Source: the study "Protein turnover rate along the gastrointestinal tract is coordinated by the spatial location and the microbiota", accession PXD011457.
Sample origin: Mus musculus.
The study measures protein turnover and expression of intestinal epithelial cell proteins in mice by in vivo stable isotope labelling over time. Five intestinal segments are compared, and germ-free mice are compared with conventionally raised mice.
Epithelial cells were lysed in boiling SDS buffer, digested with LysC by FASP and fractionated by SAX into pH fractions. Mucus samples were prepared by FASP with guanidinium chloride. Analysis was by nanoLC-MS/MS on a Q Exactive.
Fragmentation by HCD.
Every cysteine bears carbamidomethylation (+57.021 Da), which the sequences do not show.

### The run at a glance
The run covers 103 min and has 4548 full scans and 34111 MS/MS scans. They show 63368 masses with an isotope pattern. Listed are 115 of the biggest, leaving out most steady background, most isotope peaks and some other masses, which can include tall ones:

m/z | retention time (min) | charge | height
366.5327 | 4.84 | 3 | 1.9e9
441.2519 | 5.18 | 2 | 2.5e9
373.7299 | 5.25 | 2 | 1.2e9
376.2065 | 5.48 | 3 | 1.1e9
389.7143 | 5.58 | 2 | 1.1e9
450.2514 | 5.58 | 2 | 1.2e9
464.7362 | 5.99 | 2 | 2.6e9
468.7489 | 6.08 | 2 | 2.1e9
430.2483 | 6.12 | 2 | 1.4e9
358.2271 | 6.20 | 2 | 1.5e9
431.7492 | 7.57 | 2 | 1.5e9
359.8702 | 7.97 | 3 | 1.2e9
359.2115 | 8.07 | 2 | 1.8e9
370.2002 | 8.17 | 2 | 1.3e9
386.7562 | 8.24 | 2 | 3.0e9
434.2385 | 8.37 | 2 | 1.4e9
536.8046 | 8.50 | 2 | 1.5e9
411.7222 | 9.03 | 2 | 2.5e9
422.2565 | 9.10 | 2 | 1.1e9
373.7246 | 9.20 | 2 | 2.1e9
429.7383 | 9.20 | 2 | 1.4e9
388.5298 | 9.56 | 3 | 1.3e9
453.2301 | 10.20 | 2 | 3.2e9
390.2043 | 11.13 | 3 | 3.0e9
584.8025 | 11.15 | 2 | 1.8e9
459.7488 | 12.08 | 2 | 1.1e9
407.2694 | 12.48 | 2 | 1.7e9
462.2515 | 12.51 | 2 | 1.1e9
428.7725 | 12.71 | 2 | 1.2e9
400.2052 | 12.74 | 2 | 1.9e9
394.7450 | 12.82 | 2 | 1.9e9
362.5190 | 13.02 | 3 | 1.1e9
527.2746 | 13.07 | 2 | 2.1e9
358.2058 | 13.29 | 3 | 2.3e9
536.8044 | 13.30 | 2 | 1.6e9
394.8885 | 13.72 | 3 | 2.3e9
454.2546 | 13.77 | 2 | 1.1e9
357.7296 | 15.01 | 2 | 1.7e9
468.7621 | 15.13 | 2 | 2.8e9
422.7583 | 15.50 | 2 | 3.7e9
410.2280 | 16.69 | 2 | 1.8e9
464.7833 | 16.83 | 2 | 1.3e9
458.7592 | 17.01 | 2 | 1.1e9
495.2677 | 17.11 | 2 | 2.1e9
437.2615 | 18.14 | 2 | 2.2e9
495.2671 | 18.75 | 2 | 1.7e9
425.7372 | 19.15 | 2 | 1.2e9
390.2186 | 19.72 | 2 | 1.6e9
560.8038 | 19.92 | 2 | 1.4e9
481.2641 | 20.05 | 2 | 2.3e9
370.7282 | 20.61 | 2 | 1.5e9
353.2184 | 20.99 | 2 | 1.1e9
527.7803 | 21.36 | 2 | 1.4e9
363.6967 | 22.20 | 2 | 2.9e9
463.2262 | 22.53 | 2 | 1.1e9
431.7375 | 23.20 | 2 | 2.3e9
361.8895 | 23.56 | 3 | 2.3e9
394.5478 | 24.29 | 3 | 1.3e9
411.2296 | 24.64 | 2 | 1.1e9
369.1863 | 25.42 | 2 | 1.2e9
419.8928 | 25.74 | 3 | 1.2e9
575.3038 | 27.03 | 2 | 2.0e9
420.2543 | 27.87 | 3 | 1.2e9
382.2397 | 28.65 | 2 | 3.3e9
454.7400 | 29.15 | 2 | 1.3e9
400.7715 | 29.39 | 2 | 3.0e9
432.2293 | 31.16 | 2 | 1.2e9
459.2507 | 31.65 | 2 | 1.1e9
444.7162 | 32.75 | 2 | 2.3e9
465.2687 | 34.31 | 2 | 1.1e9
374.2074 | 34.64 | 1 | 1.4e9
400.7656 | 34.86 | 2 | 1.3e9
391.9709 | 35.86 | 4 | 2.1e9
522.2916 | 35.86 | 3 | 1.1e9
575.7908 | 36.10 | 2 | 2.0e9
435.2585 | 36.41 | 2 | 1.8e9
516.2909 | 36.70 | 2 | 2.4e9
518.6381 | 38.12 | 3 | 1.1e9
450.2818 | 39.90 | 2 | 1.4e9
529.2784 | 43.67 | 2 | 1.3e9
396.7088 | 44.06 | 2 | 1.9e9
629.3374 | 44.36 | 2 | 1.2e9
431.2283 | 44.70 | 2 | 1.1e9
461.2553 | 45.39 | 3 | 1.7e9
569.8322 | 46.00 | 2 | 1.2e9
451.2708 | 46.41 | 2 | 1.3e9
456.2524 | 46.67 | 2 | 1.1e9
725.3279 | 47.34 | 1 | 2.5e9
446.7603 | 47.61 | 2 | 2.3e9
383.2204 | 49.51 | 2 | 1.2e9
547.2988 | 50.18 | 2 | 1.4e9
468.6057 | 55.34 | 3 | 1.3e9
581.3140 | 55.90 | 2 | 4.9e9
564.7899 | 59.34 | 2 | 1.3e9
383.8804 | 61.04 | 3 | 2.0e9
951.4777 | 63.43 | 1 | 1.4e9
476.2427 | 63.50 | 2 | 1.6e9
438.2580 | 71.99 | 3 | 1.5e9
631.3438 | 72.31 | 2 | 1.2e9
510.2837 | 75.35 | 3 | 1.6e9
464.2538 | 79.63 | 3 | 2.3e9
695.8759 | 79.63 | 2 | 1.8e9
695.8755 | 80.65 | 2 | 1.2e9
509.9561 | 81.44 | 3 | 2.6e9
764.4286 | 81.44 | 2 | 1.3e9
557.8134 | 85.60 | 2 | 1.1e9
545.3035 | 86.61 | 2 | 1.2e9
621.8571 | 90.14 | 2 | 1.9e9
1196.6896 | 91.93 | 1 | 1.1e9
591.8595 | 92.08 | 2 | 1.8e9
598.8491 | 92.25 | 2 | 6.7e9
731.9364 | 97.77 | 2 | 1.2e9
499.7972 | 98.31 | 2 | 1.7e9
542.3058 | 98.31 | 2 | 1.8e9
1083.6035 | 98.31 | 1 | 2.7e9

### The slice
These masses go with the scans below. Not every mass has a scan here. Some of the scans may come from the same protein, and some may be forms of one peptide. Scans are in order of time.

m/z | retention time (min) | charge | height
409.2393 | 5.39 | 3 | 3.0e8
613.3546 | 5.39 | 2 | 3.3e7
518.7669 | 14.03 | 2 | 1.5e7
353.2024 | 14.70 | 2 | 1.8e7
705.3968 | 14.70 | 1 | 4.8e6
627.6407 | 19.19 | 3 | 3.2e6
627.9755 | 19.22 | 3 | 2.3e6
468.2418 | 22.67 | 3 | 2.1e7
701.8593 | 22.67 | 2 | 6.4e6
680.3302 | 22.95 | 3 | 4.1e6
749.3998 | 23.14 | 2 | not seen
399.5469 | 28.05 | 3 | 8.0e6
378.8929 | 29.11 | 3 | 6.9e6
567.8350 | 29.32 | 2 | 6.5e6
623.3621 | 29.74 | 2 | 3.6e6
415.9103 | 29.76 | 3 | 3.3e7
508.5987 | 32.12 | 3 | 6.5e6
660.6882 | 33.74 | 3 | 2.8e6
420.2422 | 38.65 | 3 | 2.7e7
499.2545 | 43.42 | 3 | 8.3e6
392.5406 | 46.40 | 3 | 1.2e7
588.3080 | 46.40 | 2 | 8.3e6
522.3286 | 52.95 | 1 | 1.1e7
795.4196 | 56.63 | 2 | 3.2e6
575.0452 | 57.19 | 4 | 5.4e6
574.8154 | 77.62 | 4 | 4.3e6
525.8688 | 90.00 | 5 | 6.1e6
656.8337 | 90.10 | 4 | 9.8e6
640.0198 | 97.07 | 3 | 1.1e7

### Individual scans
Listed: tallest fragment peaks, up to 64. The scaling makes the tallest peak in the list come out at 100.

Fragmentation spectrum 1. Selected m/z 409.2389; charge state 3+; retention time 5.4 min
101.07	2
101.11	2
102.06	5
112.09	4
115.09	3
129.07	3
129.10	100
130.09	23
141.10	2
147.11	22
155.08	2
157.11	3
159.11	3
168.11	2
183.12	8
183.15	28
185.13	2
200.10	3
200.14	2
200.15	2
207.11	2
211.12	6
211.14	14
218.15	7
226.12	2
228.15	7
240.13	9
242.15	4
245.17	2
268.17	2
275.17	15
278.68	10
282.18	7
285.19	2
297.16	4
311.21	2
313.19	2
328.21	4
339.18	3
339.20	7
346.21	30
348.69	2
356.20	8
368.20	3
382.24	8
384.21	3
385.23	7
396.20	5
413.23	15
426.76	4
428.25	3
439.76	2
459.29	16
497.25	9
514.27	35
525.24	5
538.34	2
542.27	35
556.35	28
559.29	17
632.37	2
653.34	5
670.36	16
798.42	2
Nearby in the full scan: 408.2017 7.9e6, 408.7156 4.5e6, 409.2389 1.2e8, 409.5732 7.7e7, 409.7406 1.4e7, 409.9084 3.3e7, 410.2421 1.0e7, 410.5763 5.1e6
Peak annotations: 101.07 imm. Q | 101.11 imm. K | 102.06 imm. E | 112.09 imm. R-NH3 | 129.07 internal AG | 129.10 y1-H2O+ | 130.09 y1-NH3+ | 147.11 y1+ | 183.15 internal PL-CO | 185.13 internal LA | 200.10 internal AQ | 200.14 y2-H2O+ | 200.15 a2+ | 211.12 b2-NH3+ | 211.14 internal PL | 218.15 y2+ | 228.15 b2+ | 242.15 internal LAG | 275.17 y3+ | 278.68 y6++ | 282.18 internal PLA | 313.19 internal LAGA | 328.21 a3+ | 339.18 b3-NH3+ | 339.20 internal PLAG | 346.21 y4+ | 356.20 b3+ | 384.21 b7++ | 385.23 a4+ | 396.20 b4-NH3+ | 413.23 b4+ | 459.29 y5+ | 514.27 a5+ | 525.24 b5-NH3+ | 542.27 b5+ | 556.35 y6+ | 653.34 b6-NH3+ | 670.36 b6+
Peptide candidates:
- RAQGEKPLAGAK - 99%
From: Putative adenosylhomocysteinase 3 (Ahcyl2, Q68FL4) (or a close relative)

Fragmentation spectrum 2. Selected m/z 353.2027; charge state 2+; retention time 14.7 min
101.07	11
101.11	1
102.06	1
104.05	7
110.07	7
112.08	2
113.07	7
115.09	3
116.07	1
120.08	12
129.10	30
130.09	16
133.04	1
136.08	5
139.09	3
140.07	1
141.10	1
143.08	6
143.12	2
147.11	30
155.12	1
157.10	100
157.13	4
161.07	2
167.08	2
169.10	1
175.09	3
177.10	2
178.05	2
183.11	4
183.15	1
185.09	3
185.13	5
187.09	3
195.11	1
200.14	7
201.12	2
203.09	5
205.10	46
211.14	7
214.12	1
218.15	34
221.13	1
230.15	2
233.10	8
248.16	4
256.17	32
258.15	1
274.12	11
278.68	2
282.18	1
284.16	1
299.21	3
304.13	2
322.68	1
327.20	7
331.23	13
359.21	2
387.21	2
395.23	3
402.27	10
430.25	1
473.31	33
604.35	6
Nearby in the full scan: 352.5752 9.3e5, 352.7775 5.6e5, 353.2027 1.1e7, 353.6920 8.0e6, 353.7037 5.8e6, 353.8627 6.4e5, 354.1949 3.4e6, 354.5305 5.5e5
Peak annotations: 101.11 imm. K | 104.05 imm. M | 129.10 y1-H2O+ | 130.09 y1-NH3+ | 147.11 y1+ | 200.14 y2-H2O+ | 201.12 y2-NH3+ | 205.10 a2+ | 218.15 y2+ | 233.10 b2+ | 256.17 internal AAL | 274.12 internal MAA | 304.13 b3+ | 327.20 internal AALA | 331.23 y3+ | 387.21 internal MAAL | 402.27 y4+ | 473.31 y5+ | 604.35 y6+
Peptide candidates:
- TMAALAK - 99%
From: cAMP-dependent protein kinase type I-alpha regulatory subunit (Prkar1a, Q9DBC7)

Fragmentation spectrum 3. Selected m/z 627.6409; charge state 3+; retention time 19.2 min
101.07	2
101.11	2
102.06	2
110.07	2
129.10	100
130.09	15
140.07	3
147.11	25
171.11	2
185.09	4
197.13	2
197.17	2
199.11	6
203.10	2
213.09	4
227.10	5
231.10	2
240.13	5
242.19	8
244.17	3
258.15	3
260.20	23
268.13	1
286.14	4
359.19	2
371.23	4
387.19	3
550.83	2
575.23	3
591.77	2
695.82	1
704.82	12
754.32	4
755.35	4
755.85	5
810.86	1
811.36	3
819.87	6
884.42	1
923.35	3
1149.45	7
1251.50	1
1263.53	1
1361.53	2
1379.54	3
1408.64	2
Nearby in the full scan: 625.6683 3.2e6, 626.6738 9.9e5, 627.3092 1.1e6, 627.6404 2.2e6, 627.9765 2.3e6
Peak annotations: 101.11 imm. K | 102.06 imm. E | 129.10 y1-H2O+ | 130.09 y1-NH3+ | 147.11 y1+ | 242.19 b2+ | 260.20 y2+ | 359.19 internal KET | 371.23 b3+ | 591.77 y10++ | 695.82 y12-H2O++ | 704.82 y12++ | 755.35 y13++ | 755.85 y13++ iso1 | 810.86 b14++ | 811.36 b14++ iso1 | 819.87 y14++ | 1408.64 y12+
Peptide candidates:
- IKETPESSERTCSDLK at M+1 - 90%
From: Protein ELYS (Ahctf1, Q8CJF7)

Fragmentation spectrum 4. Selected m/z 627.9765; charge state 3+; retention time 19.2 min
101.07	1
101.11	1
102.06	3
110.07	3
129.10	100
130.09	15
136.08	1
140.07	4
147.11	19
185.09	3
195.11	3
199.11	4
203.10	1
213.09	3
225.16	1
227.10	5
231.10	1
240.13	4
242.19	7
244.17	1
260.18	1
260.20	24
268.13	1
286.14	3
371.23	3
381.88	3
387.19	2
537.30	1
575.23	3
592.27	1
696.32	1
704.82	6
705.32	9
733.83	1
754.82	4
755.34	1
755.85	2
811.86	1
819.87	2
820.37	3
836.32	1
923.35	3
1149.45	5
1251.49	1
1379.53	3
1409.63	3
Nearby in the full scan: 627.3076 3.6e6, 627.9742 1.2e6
Peak annotations: 101.11 imm. K | 102.06 imm. E | 129.10 y1-H2O+ | 130.09 y1-NH3+ | 147.11 y1+ | 225.16 b2-NH3+ | 242.19 b2+ | 260.20 y2+ | 371.23 b3+ | 704.82 y12++ | 705.32 y6-H2O+ | 755.34 y13++ | 755.85 y13++ iso1 | 819.87 y14++ | 820.37 y14++ iso1
Peptide candidates:
- IKETPESSERTCSDLK at M+2 - 90%
From: Protein ELYS (Ahctf1, Q8CJF7)

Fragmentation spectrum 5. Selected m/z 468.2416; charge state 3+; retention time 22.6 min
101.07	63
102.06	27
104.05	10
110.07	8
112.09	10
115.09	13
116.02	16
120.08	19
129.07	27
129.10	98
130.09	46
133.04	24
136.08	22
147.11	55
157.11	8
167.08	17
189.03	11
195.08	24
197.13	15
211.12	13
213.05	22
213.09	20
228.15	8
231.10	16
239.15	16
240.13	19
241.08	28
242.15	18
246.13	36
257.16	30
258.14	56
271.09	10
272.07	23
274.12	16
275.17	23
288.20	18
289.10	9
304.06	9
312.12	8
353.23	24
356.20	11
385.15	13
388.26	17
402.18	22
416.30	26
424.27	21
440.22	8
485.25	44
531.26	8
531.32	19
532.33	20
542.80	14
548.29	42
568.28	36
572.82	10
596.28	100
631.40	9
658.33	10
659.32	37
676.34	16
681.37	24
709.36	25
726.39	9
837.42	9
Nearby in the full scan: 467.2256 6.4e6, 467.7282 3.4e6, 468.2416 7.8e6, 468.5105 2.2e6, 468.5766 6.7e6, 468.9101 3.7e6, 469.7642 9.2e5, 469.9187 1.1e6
Peak annotations: 101.07 imm. Q | 102.06 a1+ | 112.09 imm. R-NH3 | 129.10 y1-H2O+ | 130.09 y1-NH3+ | 133.04 imm. C(cam) | 147.11 y1+ | 231.10 a2+ | 241.08 b2-H2O+ | 257.16 y2-H2O+ | 258.14 y2-NH3+ | 275.17 y2+ | 312.12 b3-H2O+ | 356.20 internal ARQ | 388.26 y3+ | 402.18 internal IQC | 485.25 internal EARQ | 531.26 y4-NH3+ | 548.29 y4+ | 572.82 y9++ | 596.28 b5-H2O+ | 659.32 y5-NH3+ | 676.34 y5+ | 709.36 b6-H2O+ | 837.42 b7-H2O+
Peptide candidates:
- EEARQIQCLQK - 99%
From: cAMP-dependent protein kinase type I-alpha regulatory subunit (Prkar1a, Q9DBC7)

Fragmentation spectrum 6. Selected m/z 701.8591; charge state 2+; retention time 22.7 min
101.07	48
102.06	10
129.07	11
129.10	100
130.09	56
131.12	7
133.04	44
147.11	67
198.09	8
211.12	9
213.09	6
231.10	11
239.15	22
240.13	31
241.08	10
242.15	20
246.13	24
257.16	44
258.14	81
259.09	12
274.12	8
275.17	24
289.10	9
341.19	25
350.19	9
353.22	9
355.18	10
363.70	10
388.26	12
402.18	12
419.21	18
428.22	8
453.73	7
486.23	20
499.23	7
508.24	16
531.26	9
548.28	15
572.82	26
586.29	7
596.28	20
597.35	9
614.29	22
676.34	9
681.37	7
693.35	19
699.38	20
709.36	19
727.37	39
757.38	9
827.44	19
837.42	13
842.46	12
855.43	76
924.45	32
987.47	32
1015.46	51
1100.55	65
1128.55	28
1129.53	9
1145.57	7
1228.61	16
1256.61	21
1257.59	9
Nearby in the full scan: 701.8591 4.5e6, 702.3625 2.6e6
Same neutral mass as scan 5, in a different charge state and at about the same time. The peaks in common include that scan's y1+, y2+, y3+, y4+, y5+ and y9++.
Peak annotations: 101.07 imm. Q | 102.06 a1+ | 129.10 y1-H2O+ | 130.09 y1-NH3+ | 133.04 imm. C(cam) | 147.11 y1+ | 231.10 a2+ | 241.08 b2-H2O+ | 242.15 internal QI | 246.13 internal CL-CO | 257.16 y2-H2O+ | 258.14 y2-NH3+ | 259.09 b2+ | 274.12 internal CL | 275.17 y2+ | 289.10 internal QC | 355.18 b6-H2O++ | 388.26 y3+ | 402.18 internal IQC | 419.21 b7-H2O++ | 428.22 b7++ | 486.23 b4+ | 499.23 b8-H2O++ | 508.24 b8++ | 531.26 y4-NH3+ | 548.28 y4+ | 572.82 y9++ | 586.29 a5+ | 596.28 b5-H2O+ | 614.29 b5+ | 676.34 y5+ | 693.35 p-NH3++ | 699.38 a6+ | 709.36 b6-H2O+ | 727.37 b6+ | 827.44 a7+ | 837.42 b7-H2O+ | 855.43 b7+ | 987.47 a8+ | 1015.46 b8+ | 1100.55 a9+ | 1128.55 b9+ | 1228.61 a10+ | 1256.61 b10+
Peptide candidates:
- EEARQIQCLQK - 99%
From: cAMP-dependent protein kinase type I-alpha regulatory subunit (Prkar1a, Q9DBC7)

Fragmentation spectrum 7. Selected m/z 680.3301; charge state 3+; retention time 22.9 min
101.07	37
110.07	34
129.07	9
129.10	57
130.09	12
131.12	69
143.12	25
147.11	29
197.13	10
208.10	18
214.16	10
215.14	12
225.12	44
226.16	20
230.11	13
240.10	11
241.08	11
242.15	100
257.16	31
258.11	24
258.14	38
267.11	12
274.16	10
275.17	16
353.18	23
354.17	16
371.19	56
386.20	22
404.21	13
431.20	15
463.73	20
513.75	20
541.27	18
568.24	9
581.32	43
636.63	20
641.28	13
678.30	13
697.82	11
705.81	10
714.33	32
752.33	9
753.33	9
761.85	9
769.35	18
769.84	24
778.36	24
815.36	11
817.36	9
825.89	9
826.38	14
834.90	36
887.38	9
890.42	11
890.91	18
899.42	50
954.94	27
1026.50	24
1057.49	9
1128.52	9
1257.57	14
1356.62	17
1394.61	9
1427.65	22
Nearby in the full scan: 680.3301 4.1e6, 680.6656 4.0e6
Peak annotations: 101.07 imm. Q | 110.07 imm. H | 129.10 y1-H2O+ | 130.09 y1-NH3+ | 147.11 y1+ | 214.16 a2+ | 225.12 b2-NH3+ | 230.11 internal QE-CO | 240.10 internal QE-H2O | 242.15 b2+ | 257.16 y2-H2O+ | 258.11 internal QE | 258.14 y2-NH3+ | 267.11 internal EH | 275.17 y2+ | 353.18 b3-H2O+ | 354.17 b3-NH3+ | 371.19 b3+ | 386.20 y3-H2O+ | 404.21 y3+ | 513.75 y8++ | 541.27 y4+ | 705.81 y12-NH3++ | 714.33 y12++ | 769.35 y13-H2O++ | 769.84 y13-NH3++ | 778.36 y13++ | 825.89 y14-H2O++ | 834.90 y14++ | 890.42 y15-H2O++ | 890.91 y15-NH3++ | 899.42 y15++ | 954.94 y16-NH3++ | 1026.50 y8+ | 1356.62 y11+ | 1427.65 y12+
Peptide candidates:
- IQELQASQDERAEHEQK - 99%
From: Mitotic spindle assembly checkpoint protein MAD1 (Mad1l1, Q9WTX8)

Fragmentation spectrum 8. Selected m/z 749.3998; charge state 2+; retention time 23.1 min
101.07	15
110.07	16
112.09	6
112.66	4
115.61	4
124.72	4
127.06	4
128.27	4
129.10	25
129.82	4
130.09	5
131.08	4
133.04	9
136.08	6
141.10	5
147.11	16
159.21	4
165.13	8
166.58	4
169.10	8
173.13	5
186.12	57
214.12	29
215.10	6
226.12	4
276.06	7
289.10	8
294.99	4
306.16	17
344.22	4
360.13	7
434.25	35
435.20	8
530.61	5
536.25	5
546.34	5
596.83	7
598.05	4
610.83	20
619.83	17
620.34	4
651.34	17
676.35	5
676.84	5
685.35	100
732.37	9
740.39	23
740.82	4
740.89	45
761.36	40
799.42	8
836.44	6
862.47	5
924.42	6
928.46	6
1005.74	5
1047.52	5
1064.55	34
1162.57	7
Peak annotations: 110.07 imm. H | 112.09 imm. R-NH3 | 129.10 y1-H2O+ | 130.09 y1-NH3+ | 147.11 y1+ | 186.12 a2+ | 214.12 b2+ | 434.25 y3+ | 610.83 b10++ | 676.35 b11++ | 740.39 p-H2O++ | 740.89 p-NH3++ | 799.42 y6+ | 836.44 b7+ | 928.46 y7+ | 1047.52 b9-NH3+ | 1064.55 b9+
Peptide candidates:
- NVVTREHLDRMK - 99%
From: Putative adenosylhomocysteinase 3 (Ahcyl2, Q68FL4) (or a close relative)

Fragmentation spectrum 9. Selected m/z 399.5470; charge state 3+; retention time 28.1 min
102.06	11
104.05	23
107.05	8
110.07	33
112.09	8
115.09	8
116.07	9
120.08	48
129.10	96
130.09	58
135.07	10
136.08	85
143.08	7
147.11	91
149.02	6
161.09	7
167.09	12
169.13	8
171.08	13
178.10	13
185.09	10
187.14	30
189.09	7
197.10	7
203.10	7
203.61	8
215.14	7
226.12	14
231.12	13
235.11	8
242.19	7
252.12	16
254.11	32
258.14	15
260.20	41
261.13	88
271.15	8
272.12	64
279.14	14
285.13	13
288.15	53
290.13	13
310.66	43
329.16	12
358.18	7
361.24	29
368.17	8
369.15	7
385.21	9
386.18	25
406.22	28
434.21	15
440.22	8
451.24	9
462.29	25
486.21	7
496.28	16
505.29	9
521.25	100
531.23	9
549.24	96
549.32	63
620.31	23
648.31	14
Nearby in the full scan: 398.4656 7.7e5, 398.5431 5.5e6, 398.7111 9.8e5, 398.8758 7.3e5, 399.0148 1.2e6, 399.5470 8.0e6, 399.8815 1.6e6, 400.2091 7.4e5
Peak annotations: 112.09 imm. R-NH3 | 129.10 y1-H2O+ | 130.09 y1-NH3+ | 136.08 imm. Y | 147.11 y1+ | 242.19 y2-H2O+ | 260.20 y2+ | 271.15 internal GRG | 272.12 internal STT-H2O | 290.13 internal STT | 329.16 b3+ | 358.18 a4+ | 361.24 y3+ | 368.17 b4-H2O+ | 369.15 b4-NH3+ | 386.18 b4+ | 434.21 internal GRGY | 462.29 y4+ | 521.25 a5+ | 531.23 b5-H2O+ | 549.24 b5+ | 549.32 y5+ | 620.31 a6+ | 648.31 b6+
Peptide candidates:
- DGRGYVSTTIK - 99%
From: Signal transducer and transcription activator 6 (Stat6, P52633)

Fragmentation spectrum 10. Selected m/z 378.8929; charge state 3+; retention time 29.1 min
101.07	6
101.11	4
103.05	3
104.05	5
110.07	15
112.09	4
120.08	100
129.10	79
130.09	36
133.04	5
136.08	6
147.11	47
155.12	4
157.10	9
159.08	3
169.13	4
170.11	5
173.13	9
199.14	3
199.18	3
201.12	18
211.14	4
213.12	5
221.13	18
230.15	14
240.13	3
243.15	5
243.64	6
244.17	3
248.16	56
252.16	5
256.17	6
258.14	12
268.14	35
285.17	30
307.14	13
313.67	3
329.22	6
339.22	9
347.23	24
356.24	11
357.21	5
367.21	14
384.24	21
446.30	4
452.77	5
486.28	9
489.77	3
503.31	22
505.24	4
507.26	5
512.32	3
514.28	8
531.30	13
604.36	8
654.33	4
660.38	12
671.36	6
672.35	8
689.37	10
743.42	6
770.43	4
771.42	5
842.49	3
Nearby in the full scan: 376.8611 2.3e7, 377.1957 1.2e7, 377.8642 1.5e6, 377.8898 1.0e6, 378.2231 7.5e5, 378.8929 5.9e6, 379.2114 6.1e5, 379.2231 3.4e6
Peak annotations: 101.07 a1+ | 101.11 imm. K | 112.09 imm. R-NH3 | 120.08 imm. F | 129.10 y1-H2O+ | 130.09 y1-NH3+ | 147.11 y1+ | 157.10 internal GV | 159.08 internal TG | 173.13 internal VT-CO | 199.14 internal VV | 201.12 internal VT | 230.15 y2-H2O+ | 240.13 internal TGV-H2O | 248.16 y2+ | 256.17 internal GVV | 258.14 internal TGV | 268.14 b2-NH3+ | 285.17 b2+ | 329.22 y3-H2O+ | 347.23 y3+ | 356.24 a3+ | 357.21 internal TGVV | 367.21 b3-NH3+ | 384.24 b3+ | 446.30 y4+ | 503.31 y5+ | 514.28 b4-NH3+ | 531.30 b4+ | 604.36 y6+ | 671.36 b6-H2O+ | 672.35 b6-NH3+ | 689.37 b6+ | 770.43 b7-H2O+ | 771.42 b7-NH3+
Peptide candidates:
- QRVFTGVVTK - 99%
From: Cell division cycle and apoptosis regulator protein 1 (Ccar1, Q8CH18)

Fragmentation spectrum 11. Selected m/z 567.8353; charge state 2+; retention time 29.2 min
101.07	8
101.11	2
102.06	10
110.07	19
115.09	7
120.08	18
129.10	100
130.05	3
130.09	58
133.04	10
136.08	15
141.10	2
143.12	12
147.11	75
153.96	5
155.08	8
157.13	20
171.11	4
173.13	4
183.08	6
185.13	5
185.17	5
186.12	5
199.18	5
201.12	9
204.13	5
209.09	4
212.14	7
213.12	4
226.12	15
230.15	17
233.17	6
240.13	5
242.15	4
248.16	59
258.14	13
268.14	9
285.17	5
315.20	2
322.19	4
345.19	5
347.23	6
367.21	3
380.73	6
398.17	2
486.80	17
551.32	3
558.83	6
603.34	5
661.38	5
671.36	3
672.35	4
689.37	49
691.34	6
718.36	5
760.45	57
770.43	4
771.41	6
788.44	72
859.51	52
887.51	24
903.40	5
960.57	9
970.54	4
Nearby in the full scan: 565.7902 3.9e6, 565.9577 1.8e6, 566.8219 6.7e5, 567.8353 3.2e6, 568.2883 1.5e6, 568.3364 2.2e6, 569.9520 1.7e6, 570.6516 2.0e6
Same neutral mass as scan 10, at another charge and at about the same time. Recurring here: scan 10's b2+, b6+, y1+, y2+ and y3+.
Peak annotations: 101.07 a1+ | 101.11 imm. K | 120.08 imm. F | 129.10 y1-H2O+ | 130.09 y1-NH3+ | 147.11 y1+ | 173.13 internal VT-CO | 201.12 internal VT | 230.15 y2-H2O+ | 240.13 internal TGV-H2O | 248.16 y2+ | 258.14 internal TGV | 268.14 b2-NH3+ | 285.17 b2+ | 345.19 b6++ | 347.23 y3+ | 367.21 b3-NH3+ | 558.83 p-H2O++ | 661.38 a6+ | 671.36 b6-H2O+ | 672.35 b6-NH3+ | 689.37 b6+ | 760.45 a7+ | 770.43 b7-H2O+ | 771.41 b7-NH3+ | 788.44 b7+ | 859.51 a8+ | 887.51 b8+ | 970.54 b9-H2O+
Peptide candidates:
- QRVFTGVVTK - 99%
From: Cell division cycle and apoptosis regulator protein 1 (Ccar1, Q8CH18)

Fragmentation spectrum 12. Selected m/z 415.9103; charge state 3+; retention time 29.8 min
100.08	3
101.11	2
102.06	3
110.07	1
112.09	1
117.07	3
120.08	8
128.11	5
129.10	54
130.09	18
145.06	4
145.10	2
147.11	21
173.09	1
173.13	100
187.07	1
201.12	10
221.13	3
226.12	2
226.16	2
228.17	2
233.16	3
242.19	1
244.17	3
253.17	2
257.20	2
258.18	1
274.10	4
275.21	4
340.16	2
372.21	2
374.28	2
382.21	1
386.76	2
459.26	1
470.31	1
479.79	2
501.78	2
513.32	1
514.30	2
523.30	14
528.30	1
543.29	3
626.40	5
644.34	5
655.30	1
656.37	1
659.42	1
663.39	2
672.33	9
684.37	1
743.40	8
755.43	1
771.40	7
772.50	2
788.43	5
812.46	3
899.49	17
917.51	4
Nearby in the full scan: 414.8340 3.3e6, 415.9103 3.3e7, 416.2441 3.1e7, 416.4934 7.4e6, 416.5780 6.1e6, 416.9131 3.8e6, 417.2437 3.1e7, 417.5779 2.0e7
Peak annotations: 101.11 imm. K | 102.06 imm. E | 112.09 imm. R-NH3 | 117.07 internal SG-CO | 129.10 y1-H2O+ | 130.09 y1-NH3+ | 145.06 internal SG | 147.11 y1+ | 173.13 a2+ | 187.07 internal GE | 201.12 b2+ | 228.17 internal VK | 257.20 y2-H2O+ | 258.18 y2-NH3+ | 274.10 internal SGE | 275.21 y2+ | 372.21 b7++ | 374.28 y3+ | 386.76 y6++ | 479.79 y8++ | 513.32 internal REVK | 514.30 y9-H2O++ | 523.30 y9++ | 659.42 y5+ | 743.40 b7+ | 772.50 y6+
Peptide candidates:
- SLSGELREVKK - 99%
From: Cell division cycle and apoptosis regulator protein 1 (Ccar1, Q8CH18)

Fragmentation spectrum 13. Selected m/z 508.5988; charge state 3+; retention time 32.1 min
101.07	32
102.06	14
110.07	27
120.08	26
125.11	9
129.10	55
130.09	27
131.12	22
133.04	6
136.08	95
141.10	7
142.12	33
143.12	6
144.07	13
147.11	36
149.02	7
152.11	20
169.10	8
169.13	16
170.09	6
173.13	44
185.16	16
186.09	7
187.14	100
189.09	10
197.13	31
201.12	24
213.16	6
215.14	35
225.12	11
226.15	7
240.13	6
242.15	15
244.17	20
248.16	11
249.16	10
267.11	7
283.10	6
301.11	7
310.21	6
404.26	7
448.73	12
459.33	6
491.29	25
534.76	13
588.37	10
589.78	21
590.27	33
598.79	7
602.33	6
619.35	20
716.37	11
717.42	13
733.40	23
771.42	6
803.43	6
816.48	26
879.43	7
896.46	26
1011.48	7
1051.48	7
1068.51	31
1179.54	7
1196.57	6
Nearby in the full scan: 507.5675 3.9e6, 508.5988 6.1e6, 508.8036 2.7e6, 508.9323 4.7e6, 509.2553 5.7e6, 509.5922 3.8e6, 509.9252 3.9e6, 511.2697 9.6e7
Peak annotations: 101.07 imm. Q | 129.10 y1-H2O+ | 130.09 y1-NH3+ | 136.08 imm. Y | 147.11 y1+ | 186.09 internal QG | 187.14 a2+ | 197.13 b2-H2O+ | 215.14 b2+ | 242.15 internal LQ | 248.16 y2+ | 301.11 internal QGD | 310.21 b3-H2O+ | 404.26 y3+ | 448.73 y7++ | 491.29 y4+ | 534.76 y9++ | 589.78 y10-H2O++ | 590.27 y10-NH3++ | 598.79 y10++ | 602.33 y5-NH3+ | 619.35 y5+ | 716.37 y6-NH3+ | 733.40 y6+ | 879.43 y7-NH3+ | 896.46 y7+ | 1011.48 y8+ | 1051.48 y9-NH3+ | 1068.51 y9+ | 1179.54 y10-NH3+ | 1196.57 y10+
Peptide candidates:
- LTLQGDYNQSRTK - 99%
From: Mitotic spindle assembly checkpoint protein MAD1 (Mad1l1, Q9WTX8)

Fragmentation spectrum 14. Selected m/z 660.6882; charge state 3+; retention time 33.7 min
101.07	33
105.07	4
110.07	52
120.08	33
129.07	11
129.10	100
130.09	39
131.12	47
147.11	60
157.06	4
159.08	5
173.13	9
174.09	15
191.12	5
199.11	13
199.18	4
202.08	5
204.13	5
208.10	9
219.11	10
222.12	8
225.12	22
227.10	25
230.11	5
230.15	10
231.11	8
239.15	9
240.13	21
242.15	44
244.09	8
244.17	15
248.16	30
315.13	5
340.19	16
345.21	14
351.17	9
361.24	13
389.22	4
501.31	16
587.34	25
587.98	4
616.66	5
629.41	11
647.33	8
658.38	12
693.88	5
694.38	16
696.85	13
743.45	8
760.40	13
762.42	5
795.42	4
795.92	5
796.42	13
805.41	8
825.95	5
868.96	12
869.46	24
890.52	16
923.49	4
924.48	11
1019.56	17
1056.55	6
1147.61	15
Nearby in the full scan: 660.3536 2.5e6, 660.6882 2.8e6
Peak annotations: 101.07 imm. Q | 120.08 imm. F | 129.10 y1-H2O+ | 130.09 y1-NH3+ | 147.11 y1+ | 225.12 b2-NH3+ | 230.15 y2-H2O+ | 242.15 b2+ | 248.16 y2+ | 315.13 internal ADQ | 345.21 y3+ | 389.22 b3+ | 501.31 y4+ | 629.41 y5+ | 693.88 y11-NH3++ | 694.38 y11-NH3++ iso1 | 743.45 y6+ | 795.42 y13++ | 795.92 y13++ iso1 | 796.42 y13++ iso2 | 868.96 y14++ | 869.46 y14++ iso1 | 890.52 y7+ | 924.48 y15-NH3++ | 1019.56 y8+ | 1147.61 y9+
Peptide candidates:
- IQFADQKQEFNKRPTK at M+2 - 90%
- IQFADQ(+0.98)KQEFNKRPTK at M+1 - 5%
From: Putative adenosylhomocysteinase 3 (Ahcyl2, Q68FL4)

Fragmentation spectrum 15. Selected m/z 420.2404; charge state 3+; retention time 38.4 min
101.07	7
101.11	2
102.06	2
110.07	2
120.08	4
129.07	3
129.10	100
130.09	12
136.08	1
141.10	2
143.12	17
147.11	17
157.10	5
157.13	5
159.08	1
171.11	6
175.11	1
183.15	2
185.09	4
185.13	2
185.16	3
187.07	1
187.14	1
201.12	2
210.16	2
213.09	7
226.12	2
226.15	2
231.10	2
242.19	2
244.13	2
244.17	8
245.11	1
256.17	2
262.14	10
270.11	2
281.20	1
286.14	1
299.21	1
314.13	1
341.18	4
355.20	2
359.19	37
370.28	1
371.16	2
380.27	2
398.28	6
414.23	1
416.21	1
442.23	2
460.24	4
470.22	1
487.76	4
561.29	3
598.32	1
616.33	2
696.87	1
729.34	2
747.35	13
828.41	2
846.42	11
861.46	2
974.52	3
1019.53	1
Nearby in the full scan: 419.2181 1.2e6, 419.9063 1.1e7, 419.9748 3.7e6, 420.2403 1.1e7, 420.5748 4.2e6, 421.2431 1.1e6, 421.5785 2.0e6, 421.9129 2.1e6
Peak annotations: 101.11 imm. K | 102.06 imm. E | 129.10 y1-H2O+ | 130.09 y1-NH3+ | 143.12 a2+ | 147.11 y1+ | 157.10 internal VG | 159.08 internal GE-CO | 171.11 b2+ | 185.09 internal PD-CO | 187.07 internal GE | 213.09 internal PD | 231.10 internal ET | 242.19 internal IK | 244.13 y2-H2O+ | 245.11 y2-NH3+ | 262.14 y2+ | 286.14 internal VGE | 299.21 internal GIK | 314.13 internal TPD | 341.18 y3-H2O+ | 359.19 y3+ | 398.28 internal GIKV | 414.23 p-NH3+++ | 442.23 y4-H2O+ | 460.24 y4+ | 487.76 y9++ | 561.29 y5+ | 729.34 y7-H2O+ | 747.35 y7+ | 828.41 y8-H2O+ | 846.42 y8+ | 974.52 y9+
Peptide candidates:
- LGIKVGETTPDK at M+1 - 99%
From: NADH dehydrogenase [ubiquinone] flavoprotein 2, mitochondrial (Ndufv2, Q9D6J6)

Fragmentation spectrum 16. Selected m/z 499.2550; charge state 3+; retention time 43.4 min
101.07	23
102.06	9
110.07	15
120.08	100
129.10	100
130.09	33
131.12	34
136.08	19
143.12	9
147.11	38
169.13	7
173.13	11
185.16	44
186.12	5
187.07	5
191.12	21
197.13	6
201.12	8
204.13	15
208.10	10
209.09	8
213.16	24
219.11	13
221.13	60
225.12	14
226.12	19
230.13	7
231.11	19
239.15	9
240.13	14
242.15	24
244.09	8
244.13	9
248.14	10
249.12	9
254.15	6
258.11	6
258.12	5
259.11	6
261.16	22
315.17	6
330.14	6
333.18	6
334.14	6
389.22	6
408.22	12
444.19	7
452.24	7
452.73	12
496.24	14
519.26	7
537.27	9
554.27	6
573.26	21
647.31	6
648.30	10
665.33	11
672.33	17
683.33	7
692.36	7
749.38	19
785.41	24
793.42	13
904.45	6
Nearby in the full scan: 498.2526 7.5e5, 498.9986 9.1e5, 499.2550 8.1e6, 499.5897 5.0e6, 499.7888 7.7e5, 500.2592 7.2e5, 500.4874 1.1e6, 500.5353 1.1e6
Peak annotations: 101.07 imm. Q | 102.06 imm. E | 120.08 imm. F | 129.10 y1-H2O+ | 130.09 y1-NH3+ | 147.11 y1+ | 225.12 b2-NH3+ | 242.15 b2+ | 244.13 y2-NH3+ | 261.16 y2+ | 334.14 internal FAD | 389.22 b3+ | 408.22 y3+ | 452.24 y7-H2O++ | 452.73 y7-NH3++ | 519.26 y4-H2O+ | 537.27 y4+ | 554.27 y9++ | 647.31 y5-H2O+ | 648.30 y5-NH3+ | 665.33 y5+ | 683.33 y11-NH3++ | 793.42 y6+ | 904.45 y7-NH3+
Peptide candidates:
- IQFADQKQEFNK - 99%
From: Putative adenosylhomocysteinase 3 (Ahcyl2, Q68FL4)

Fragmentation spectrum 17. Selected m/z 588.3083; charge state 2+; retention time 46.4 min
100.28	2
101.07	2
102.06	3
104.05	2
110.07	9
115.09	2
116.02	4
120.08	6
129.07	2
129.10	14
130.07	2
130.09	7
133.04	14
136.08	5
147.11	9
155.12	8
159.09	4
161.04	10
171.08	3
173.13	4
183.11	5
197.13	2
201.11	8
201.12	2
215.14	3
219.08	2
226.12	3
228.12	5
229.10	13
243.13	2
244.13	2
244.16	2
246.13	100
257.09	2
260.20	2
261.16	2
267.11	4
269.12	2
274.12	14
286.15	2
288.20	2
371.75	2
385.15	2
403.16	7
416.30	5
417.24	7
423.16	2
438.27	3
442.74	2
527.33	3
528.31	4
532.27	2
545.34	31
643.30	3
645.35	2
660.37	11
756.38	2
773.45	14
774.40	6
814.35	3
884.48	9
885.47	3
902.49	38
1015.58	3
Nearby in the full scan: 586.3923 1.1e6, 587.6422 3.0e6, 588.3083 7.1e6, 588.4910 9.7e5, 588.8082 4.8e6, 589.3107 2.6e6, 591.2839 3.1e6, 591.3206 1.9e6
Peak annotations: 102.06 imm. E | 129.10 y1-H2O+ | 130.09 y1-NH3+ | 133.04 a1+ | 147.11 y1+ | 215.14 internal IE-CO | 243.13 internal IE | 246.13 a2+ | 260.20 y2+ | 274.12 b2+ | 286.15 internal ER | 385.15 b3-H2O+ | 403.16 b3+ | 416.30 y3+ | 442.74 y7-H2O++ | 527.33 y4-H2O+ | 528.31 y4-NH3+ | 545.34 y4+ | 660.37 y5+ | 773.45 y6+ | 884.48 y7-H2O+ | 885.47 y7-NH3+ | 902.49 y7+ | 1015.58 y8+
Peptide candidates:
- CIELDERLK - 99%
From: COP9 signalosome complex subunit 3 (Cops3, O88543)

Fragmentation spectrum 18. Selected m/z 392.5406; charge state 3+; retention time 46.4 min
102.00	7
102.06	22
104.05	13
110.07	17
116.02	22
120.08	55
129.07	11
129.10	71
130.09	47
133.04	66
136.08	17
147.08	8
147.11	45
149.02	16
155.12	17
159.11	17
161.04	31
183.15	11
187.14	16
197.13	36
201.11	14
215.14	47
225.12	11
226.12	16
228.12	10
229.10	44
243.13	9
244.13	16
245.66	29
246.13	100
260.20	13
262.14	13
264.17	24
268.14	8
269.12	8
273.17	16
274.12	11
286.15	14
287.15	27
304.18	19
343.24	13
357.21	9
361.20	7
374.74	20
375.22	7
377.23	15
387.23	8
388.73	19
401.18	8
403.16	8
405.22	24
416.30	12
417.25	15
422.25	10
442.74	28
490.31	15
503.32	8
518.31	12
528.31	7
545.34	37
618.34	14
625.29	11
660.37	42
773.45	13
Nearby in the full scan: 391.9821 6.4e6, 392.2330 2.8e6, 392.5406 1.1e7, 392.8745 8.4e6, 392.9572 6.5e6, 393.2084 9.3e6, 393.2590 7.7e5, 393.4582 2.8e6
Same neutral mass as scan 17, at another charge and at about the same time. The peaks in common include that scan's b2+, b3+, y1+, y2+, y3+, y4+, y5+ and y6+.
Peak annotations: 102.06 imm. E | 129.10 y1-H2O+ | 130.09 y1-NH3+ | 133.04 a1+ | 147.11 y1+ | 246.13 a2+ | 260.20 y2+ | 264.17 y4-H2O++ | 273.17 y4++ | 274.12 b2+ | 387.23 y6++ | 401.18 internal DER | 403.16 b3+ | 416.30 y3+ | 442.74 y7-H2O++ | 528.31 y4-NH3+ | 545.34 y4+ | 660.37 y5+ | 773.45 y6+
Peptide candidates:
- CIELDERLK - 99%
From: COP9 signalosome complex subunit 3 (Cops3, O88543)

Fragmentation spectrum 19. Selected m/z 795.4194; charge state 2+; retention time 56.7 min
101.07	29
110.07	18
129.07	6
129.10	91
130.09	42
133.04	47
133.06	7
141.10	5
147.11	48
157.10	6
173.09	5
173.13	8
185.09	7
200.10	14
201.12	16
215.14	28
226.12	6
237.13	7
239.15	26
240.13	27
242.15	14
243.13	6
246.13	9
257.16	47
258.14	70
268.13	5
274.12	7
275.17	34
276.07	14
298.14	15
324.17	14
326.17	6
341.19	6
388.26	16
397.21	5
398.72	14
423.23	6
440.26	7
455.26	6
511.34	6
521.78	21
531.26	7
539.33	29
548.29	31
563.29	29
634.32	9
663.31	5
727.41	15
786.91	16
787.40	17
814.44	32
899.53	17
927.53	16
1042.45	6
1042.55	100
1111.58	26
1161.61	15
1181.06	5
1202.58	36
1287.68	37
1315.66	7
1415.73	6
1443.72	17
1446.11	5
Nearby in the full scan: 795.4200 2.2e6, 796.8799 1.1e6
Peak annotations: 101.07 imm. Q | 129.10 y1-H2O+ | 130.09 y1-NH3+ | 133.04 imm. C(cam) | 147.11 y1+ | 157.10 a2+ | 173.13 internal SL-CO | 185.09 b2+ | 201.12 internal SL | 242.15 internal LQ | 246.13 internal CL-CO | 257.16 y2-H2O+ | 258.14 y2-NH3+ | 274.12 internal CL | 275.17 y2+ | 276.07 internal DC | 324.17 b3-NH3+ | 341.19 b3+ | 388.26 y3+ | 398.72 b8-H2O++ | 423.23 b4-NH3+ | 440.26 b4+ | 455.26 b9-H2O++ | 511.34 a5+ | 521.78 b10++ | 531.26 y4-NH3+ | 539.33 b5+ | 548.29 y4+ | 663.31 y5+ | 727.41 b7+ | 786.91 p-NH3++ | 787.40 p-NH3++ iso1 | 814.44 b8+ | 899.53 a9+ | 927.53 b9+ | 1042.55 b10+ | 1202.58 b11+ | 1287.68 a12+ | 1315.66 b12+ | 1415.73 a13+ | 1443.72 b13+
Peptide candidates:
- SPRVVSTSLDCLQK - 99%
From: Brefeldin A-inhibited guanine nucleotide-exchange protein 2 (Arfgef2, A2A5R2)

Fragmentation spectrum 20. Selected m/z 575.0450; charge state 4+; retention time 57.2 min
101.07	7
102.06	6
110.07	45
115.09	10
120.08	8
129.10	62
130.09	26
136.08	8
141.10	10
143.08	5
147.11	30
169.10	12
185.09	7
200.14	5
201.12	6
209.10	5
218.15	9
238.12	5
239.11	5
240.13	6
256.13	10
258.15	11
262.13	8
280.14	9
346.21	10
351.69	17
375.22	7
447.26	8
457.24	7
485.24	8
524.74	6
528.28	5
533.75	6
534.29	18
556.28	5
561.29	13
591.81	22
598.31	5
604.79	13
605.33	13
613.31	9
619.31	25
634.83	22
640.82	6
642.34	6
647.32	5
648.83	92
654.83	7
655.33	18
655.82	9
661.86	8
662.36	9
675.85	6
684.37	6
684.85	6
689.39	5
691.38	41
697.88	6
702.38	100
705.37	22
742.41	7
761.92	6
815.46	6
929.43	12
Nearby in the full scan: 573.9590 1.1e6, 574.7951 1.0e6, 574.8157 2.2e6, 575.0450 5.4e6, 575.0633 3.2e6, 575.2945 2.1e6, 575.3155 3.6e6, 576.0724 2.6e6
Peak annotations: 101.07 imm. Q | 102.06 imm. E | 110.07 imm. H | 115.09 a2+ | 129.10 y1-H2O+ | 130.09 y1-NH3+ | 143.08 b2+ | 147.11 y1+ | 258.15 y2-H2O+ | 262.13 b3-H2O+ | 280.14 b3+ | 375.22 y3+ | 561.29 y5+ | 604.79 b11++ | 689.39 y6+
Peptide candidates:
- AAHTAERLDQDINATKADVEK at M+1 - 90%
From: Cdc42-interacting protein 4 (Trip10, Q8CJ53)

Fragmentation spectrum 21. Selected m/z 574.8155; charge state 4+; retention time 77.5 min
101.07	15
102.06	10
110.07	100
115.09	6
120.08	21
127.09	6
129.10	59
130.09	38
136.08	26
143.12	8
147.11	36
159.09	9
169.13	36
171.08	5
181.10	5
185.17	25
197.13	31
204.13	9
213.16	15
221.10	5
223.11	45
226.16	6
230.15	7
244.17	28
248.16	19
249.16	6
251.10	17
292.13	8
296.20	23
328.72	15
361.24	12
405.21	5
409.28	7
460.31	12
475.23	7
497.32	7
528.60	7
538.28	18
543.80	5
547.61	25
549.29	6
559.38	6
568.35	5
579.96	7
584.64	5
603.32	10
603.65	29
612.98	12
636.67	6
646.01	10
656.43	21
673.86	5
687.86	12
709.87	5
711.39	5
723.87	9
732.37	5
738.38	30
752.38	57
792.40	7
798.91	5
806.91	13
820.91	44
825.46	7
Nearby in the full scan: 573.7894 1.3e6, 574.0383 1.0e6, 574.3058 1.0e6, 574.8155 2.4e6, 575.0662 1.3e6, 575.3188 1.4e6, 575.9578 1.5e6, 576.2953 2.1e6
Peak annotations: none
Peptide candidates: not identified

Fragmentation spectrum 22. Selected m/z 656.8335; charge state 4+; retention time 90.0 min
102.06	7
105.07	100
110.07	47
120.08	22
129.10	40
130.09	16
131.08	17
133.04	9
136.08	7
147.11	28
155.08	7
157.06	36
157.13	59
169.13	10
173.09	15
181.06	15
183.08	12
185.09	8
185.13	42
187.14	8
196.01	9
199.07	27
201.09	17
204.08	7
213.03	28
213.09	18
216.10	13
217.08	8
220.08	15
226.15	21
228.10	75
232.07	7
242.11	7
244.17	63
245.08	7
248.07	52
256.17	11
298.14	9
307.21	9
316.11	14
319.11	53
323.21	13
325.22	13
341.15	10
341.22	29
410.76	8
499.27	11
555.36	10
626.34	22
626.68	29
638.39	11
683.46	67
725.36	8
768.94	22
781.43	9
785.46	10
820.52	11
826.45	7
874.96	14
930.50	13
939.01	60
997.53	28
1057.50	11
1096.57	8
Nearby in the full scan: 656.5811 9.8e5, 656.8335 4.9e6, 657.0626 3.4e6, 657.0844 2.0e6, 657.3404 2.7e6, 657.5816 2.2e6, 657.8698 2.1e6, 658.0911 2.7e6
Peak annotations: 102.06 imm. E | 110.07 imm. H | 120.08 imm. F | 129.10 y1-H2O+ | 130.09 y1-NH3+ | 133.04 imm. C(cam) | 147.11 y1+ | 220.08 a2+ | 248.07 b2+ | 256.17 internal ALA | 316.11 internal AED | 319.11 b3+ | 341.15 internal DPQ | 410.76 y7++ | 626.34 y16+++ | 626.68 y16+++ iso1 | 683.46 y6+ | 725.36 internal PQDLRD | 768.94 y13++ | 820.52 y7+ | 826.45 y14++ | 930.50 y16-NH3++ | 939.01 y16++ | 1096.57 y19++
Peptide candidates:
- SCALAEDPQDLRDGFQHPARLVK at M+1 - 90%
From: Cell division cycle and apoptosis regulator protein 1 (Ccar1, Q8CH18)

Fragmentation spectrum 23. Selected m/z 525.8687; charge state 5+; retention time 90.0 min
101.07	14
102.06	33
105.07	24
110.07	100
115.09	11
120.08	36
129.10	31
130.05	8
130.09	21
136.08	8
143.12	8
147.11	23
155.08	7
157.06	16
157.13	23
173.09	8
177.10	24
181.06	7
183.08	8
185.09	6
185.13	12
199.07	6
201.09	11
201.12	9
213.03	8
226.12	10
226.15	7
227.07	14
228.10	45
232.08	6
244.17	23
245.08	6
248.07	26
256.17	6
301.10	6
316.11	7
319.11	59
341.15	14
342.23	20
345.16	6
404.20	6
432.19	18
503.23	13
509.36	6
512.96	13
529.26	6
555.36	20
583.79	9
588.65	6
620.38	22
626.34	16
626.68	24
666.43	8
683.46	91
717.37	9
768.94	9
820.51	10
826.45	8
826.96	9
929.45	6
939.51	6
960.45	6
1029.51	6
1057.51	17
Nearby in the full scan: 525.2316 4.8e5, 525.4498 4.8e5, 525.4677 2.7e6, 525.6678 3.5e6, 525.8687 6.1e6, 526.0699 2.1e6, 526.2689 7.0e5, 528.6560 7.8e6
Peak annotations: 101.07 imm. Q | 102.06 imm. E | 110.07 imm. H | 120.08 imm. F | 129.10 y1-H2O+ | 130.09 y1-NH3+ | 147.11 y1+ | 157.13 internal AL-CO | 173.09 internal AE-CO | 183.08 internal AE-H2O | 185.13 internal AL | 201.09 internal AE | 226.12 internal PQ | 227.07 internal ED-H2O | 232.08 internal CA | 245.08 internal ED | 248.07 b2+ | 256.17 internal ALA | 301.10 b3-H2O+ | 316.11 internal AED | 319.11 b3+ | 341.15 internal DPQ | 342.23 y6++ | 345.16 internal CAL | 404.20 a4+ | 432.19 b4+ | 503.23 b5+ | 512.96 y13+++ | 626.34 y16+++ | 626.68 y16+++ iso1 | 666.43 y6-NH3+ | 683.46 y6+ | 768.94 y13++ | 820.51 y7+ | 826.45 y14++ | 826.96 y14++ iso1
Peptide candidates:
- SCALAEDPQDLRDGFQHPARLVK at M+2 - 90%
From: Cell division cycle and apoptosis regulator protein 1 (Ccar1, Q8CH18)

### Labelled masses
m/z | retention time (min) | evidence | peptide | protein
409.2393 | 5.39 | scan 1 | RAQGEKPLAGAK | Ahcyl2 (or a close relative)
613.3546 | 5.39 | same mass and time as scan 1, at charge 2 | RAQGEKPLAGAK | Ahcyl2 (or a close relative)
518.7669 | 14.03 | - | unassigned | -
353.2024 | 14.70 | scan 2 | TMAALAK | Prkar1a
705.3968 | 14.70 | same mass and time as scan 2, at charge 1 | TMAALAK | Prkar1a
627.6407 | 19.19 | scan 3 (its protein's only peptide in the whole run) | IKETPESSERTCSDLK at M+1 | Ahctf1 (rests on one peptide)
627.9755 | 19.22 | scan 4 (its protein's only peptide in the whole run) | IKETPESSERTCSDLK at M+2 | Ahctf1 (rests on one peptide)
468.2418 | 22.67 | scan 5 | EEARQIQCLQK | Prkar1a
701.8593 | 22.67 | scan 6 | EEARQIQCLQK | Prkar1a
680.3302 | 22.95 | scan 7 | IQELQASQDERAEHEQK | Mad1l1
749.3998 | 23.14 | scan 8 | NVVTREHLDRMK | Ahcyl2 (or a close relative)
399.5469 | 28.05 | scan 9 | DGRGYVSTTIK | Stat6
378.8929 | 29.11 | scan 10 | QRVFTGVVTK | Ccar1
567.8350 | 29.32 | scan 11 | QRVFTGVVTK | Ccar1
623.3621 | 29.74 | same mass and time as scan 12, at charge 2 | SLSGELREVKK | Ccar1
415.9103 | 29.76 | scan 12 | SLSGELREVKK | Ccar1
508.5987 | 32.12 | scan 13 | LTLQGDYNQSRTK | Mad1l1
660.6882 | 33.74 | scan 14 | IQFADQKQEFNKRPTK at M+2 | Ahcyl2
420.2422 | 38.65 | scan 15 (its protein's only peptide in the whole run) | LGIKVGETTPDK at M+1 | Ndufv2 (rests on one peptide)
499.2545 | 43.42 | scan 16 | IQFADQKQEFNK | Ahcyl2
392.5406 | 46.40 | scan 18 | CIELDERLK | Cops3
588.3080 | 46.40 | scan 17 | CIELDERLK | Cops3
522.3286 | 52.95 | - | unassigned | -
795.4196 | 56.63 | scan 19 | SPRVVSTSLDCLQK | Arfgef2
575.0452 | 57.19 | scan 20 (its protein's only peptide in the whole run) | AAHTAERLDQDINATKADVEK at M+1 | Trip10 (rests on one peptide)
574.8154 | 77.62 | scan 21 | unassigned | -
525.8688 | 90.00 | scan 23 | SCALAEDPQDLRDGFQHPARLVK at M+2 | Ccar1
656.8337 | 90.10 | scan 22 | SCALAEDPQDLRDGFQHPARLVK at M+1 | Ccar1
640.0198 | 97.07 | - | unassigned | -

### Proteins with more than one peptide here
- Scans 1, 8, 14 and 16: 4 peptides of Putative adenosylhomocysteinase 3 (Ahcyl2, Q68FL4). These scans cover residues 125-140, 219-230 and 461-472 of its 613 residues. 2 of the peptides could also come from a close relative.
- Scans 2, 5 and 6: 2 peptides of cAMP-dependent protein kinase type I-alpha regulatory subunit (Prkar1a, Q9DBC7). These scans cover residues 60-70 and 124-130 of its 381 residues.
- Scans 7 and 13: 2 peptides of Mitotic spindle assembly checkpoint protein MAD1 (Mad1l1, Q9WTX8). These scans cover residues 208-224 and 529-541 of its 717 residues.
- Scans 10, 11, 12, 22 and 23: 3 peptides of Cell division cycle and apoptosis regulator protein 1 (Ccar1, Q8CH18). These scans cover residues 144-153, 461-483 and 1074-1084 of its 1146 residues.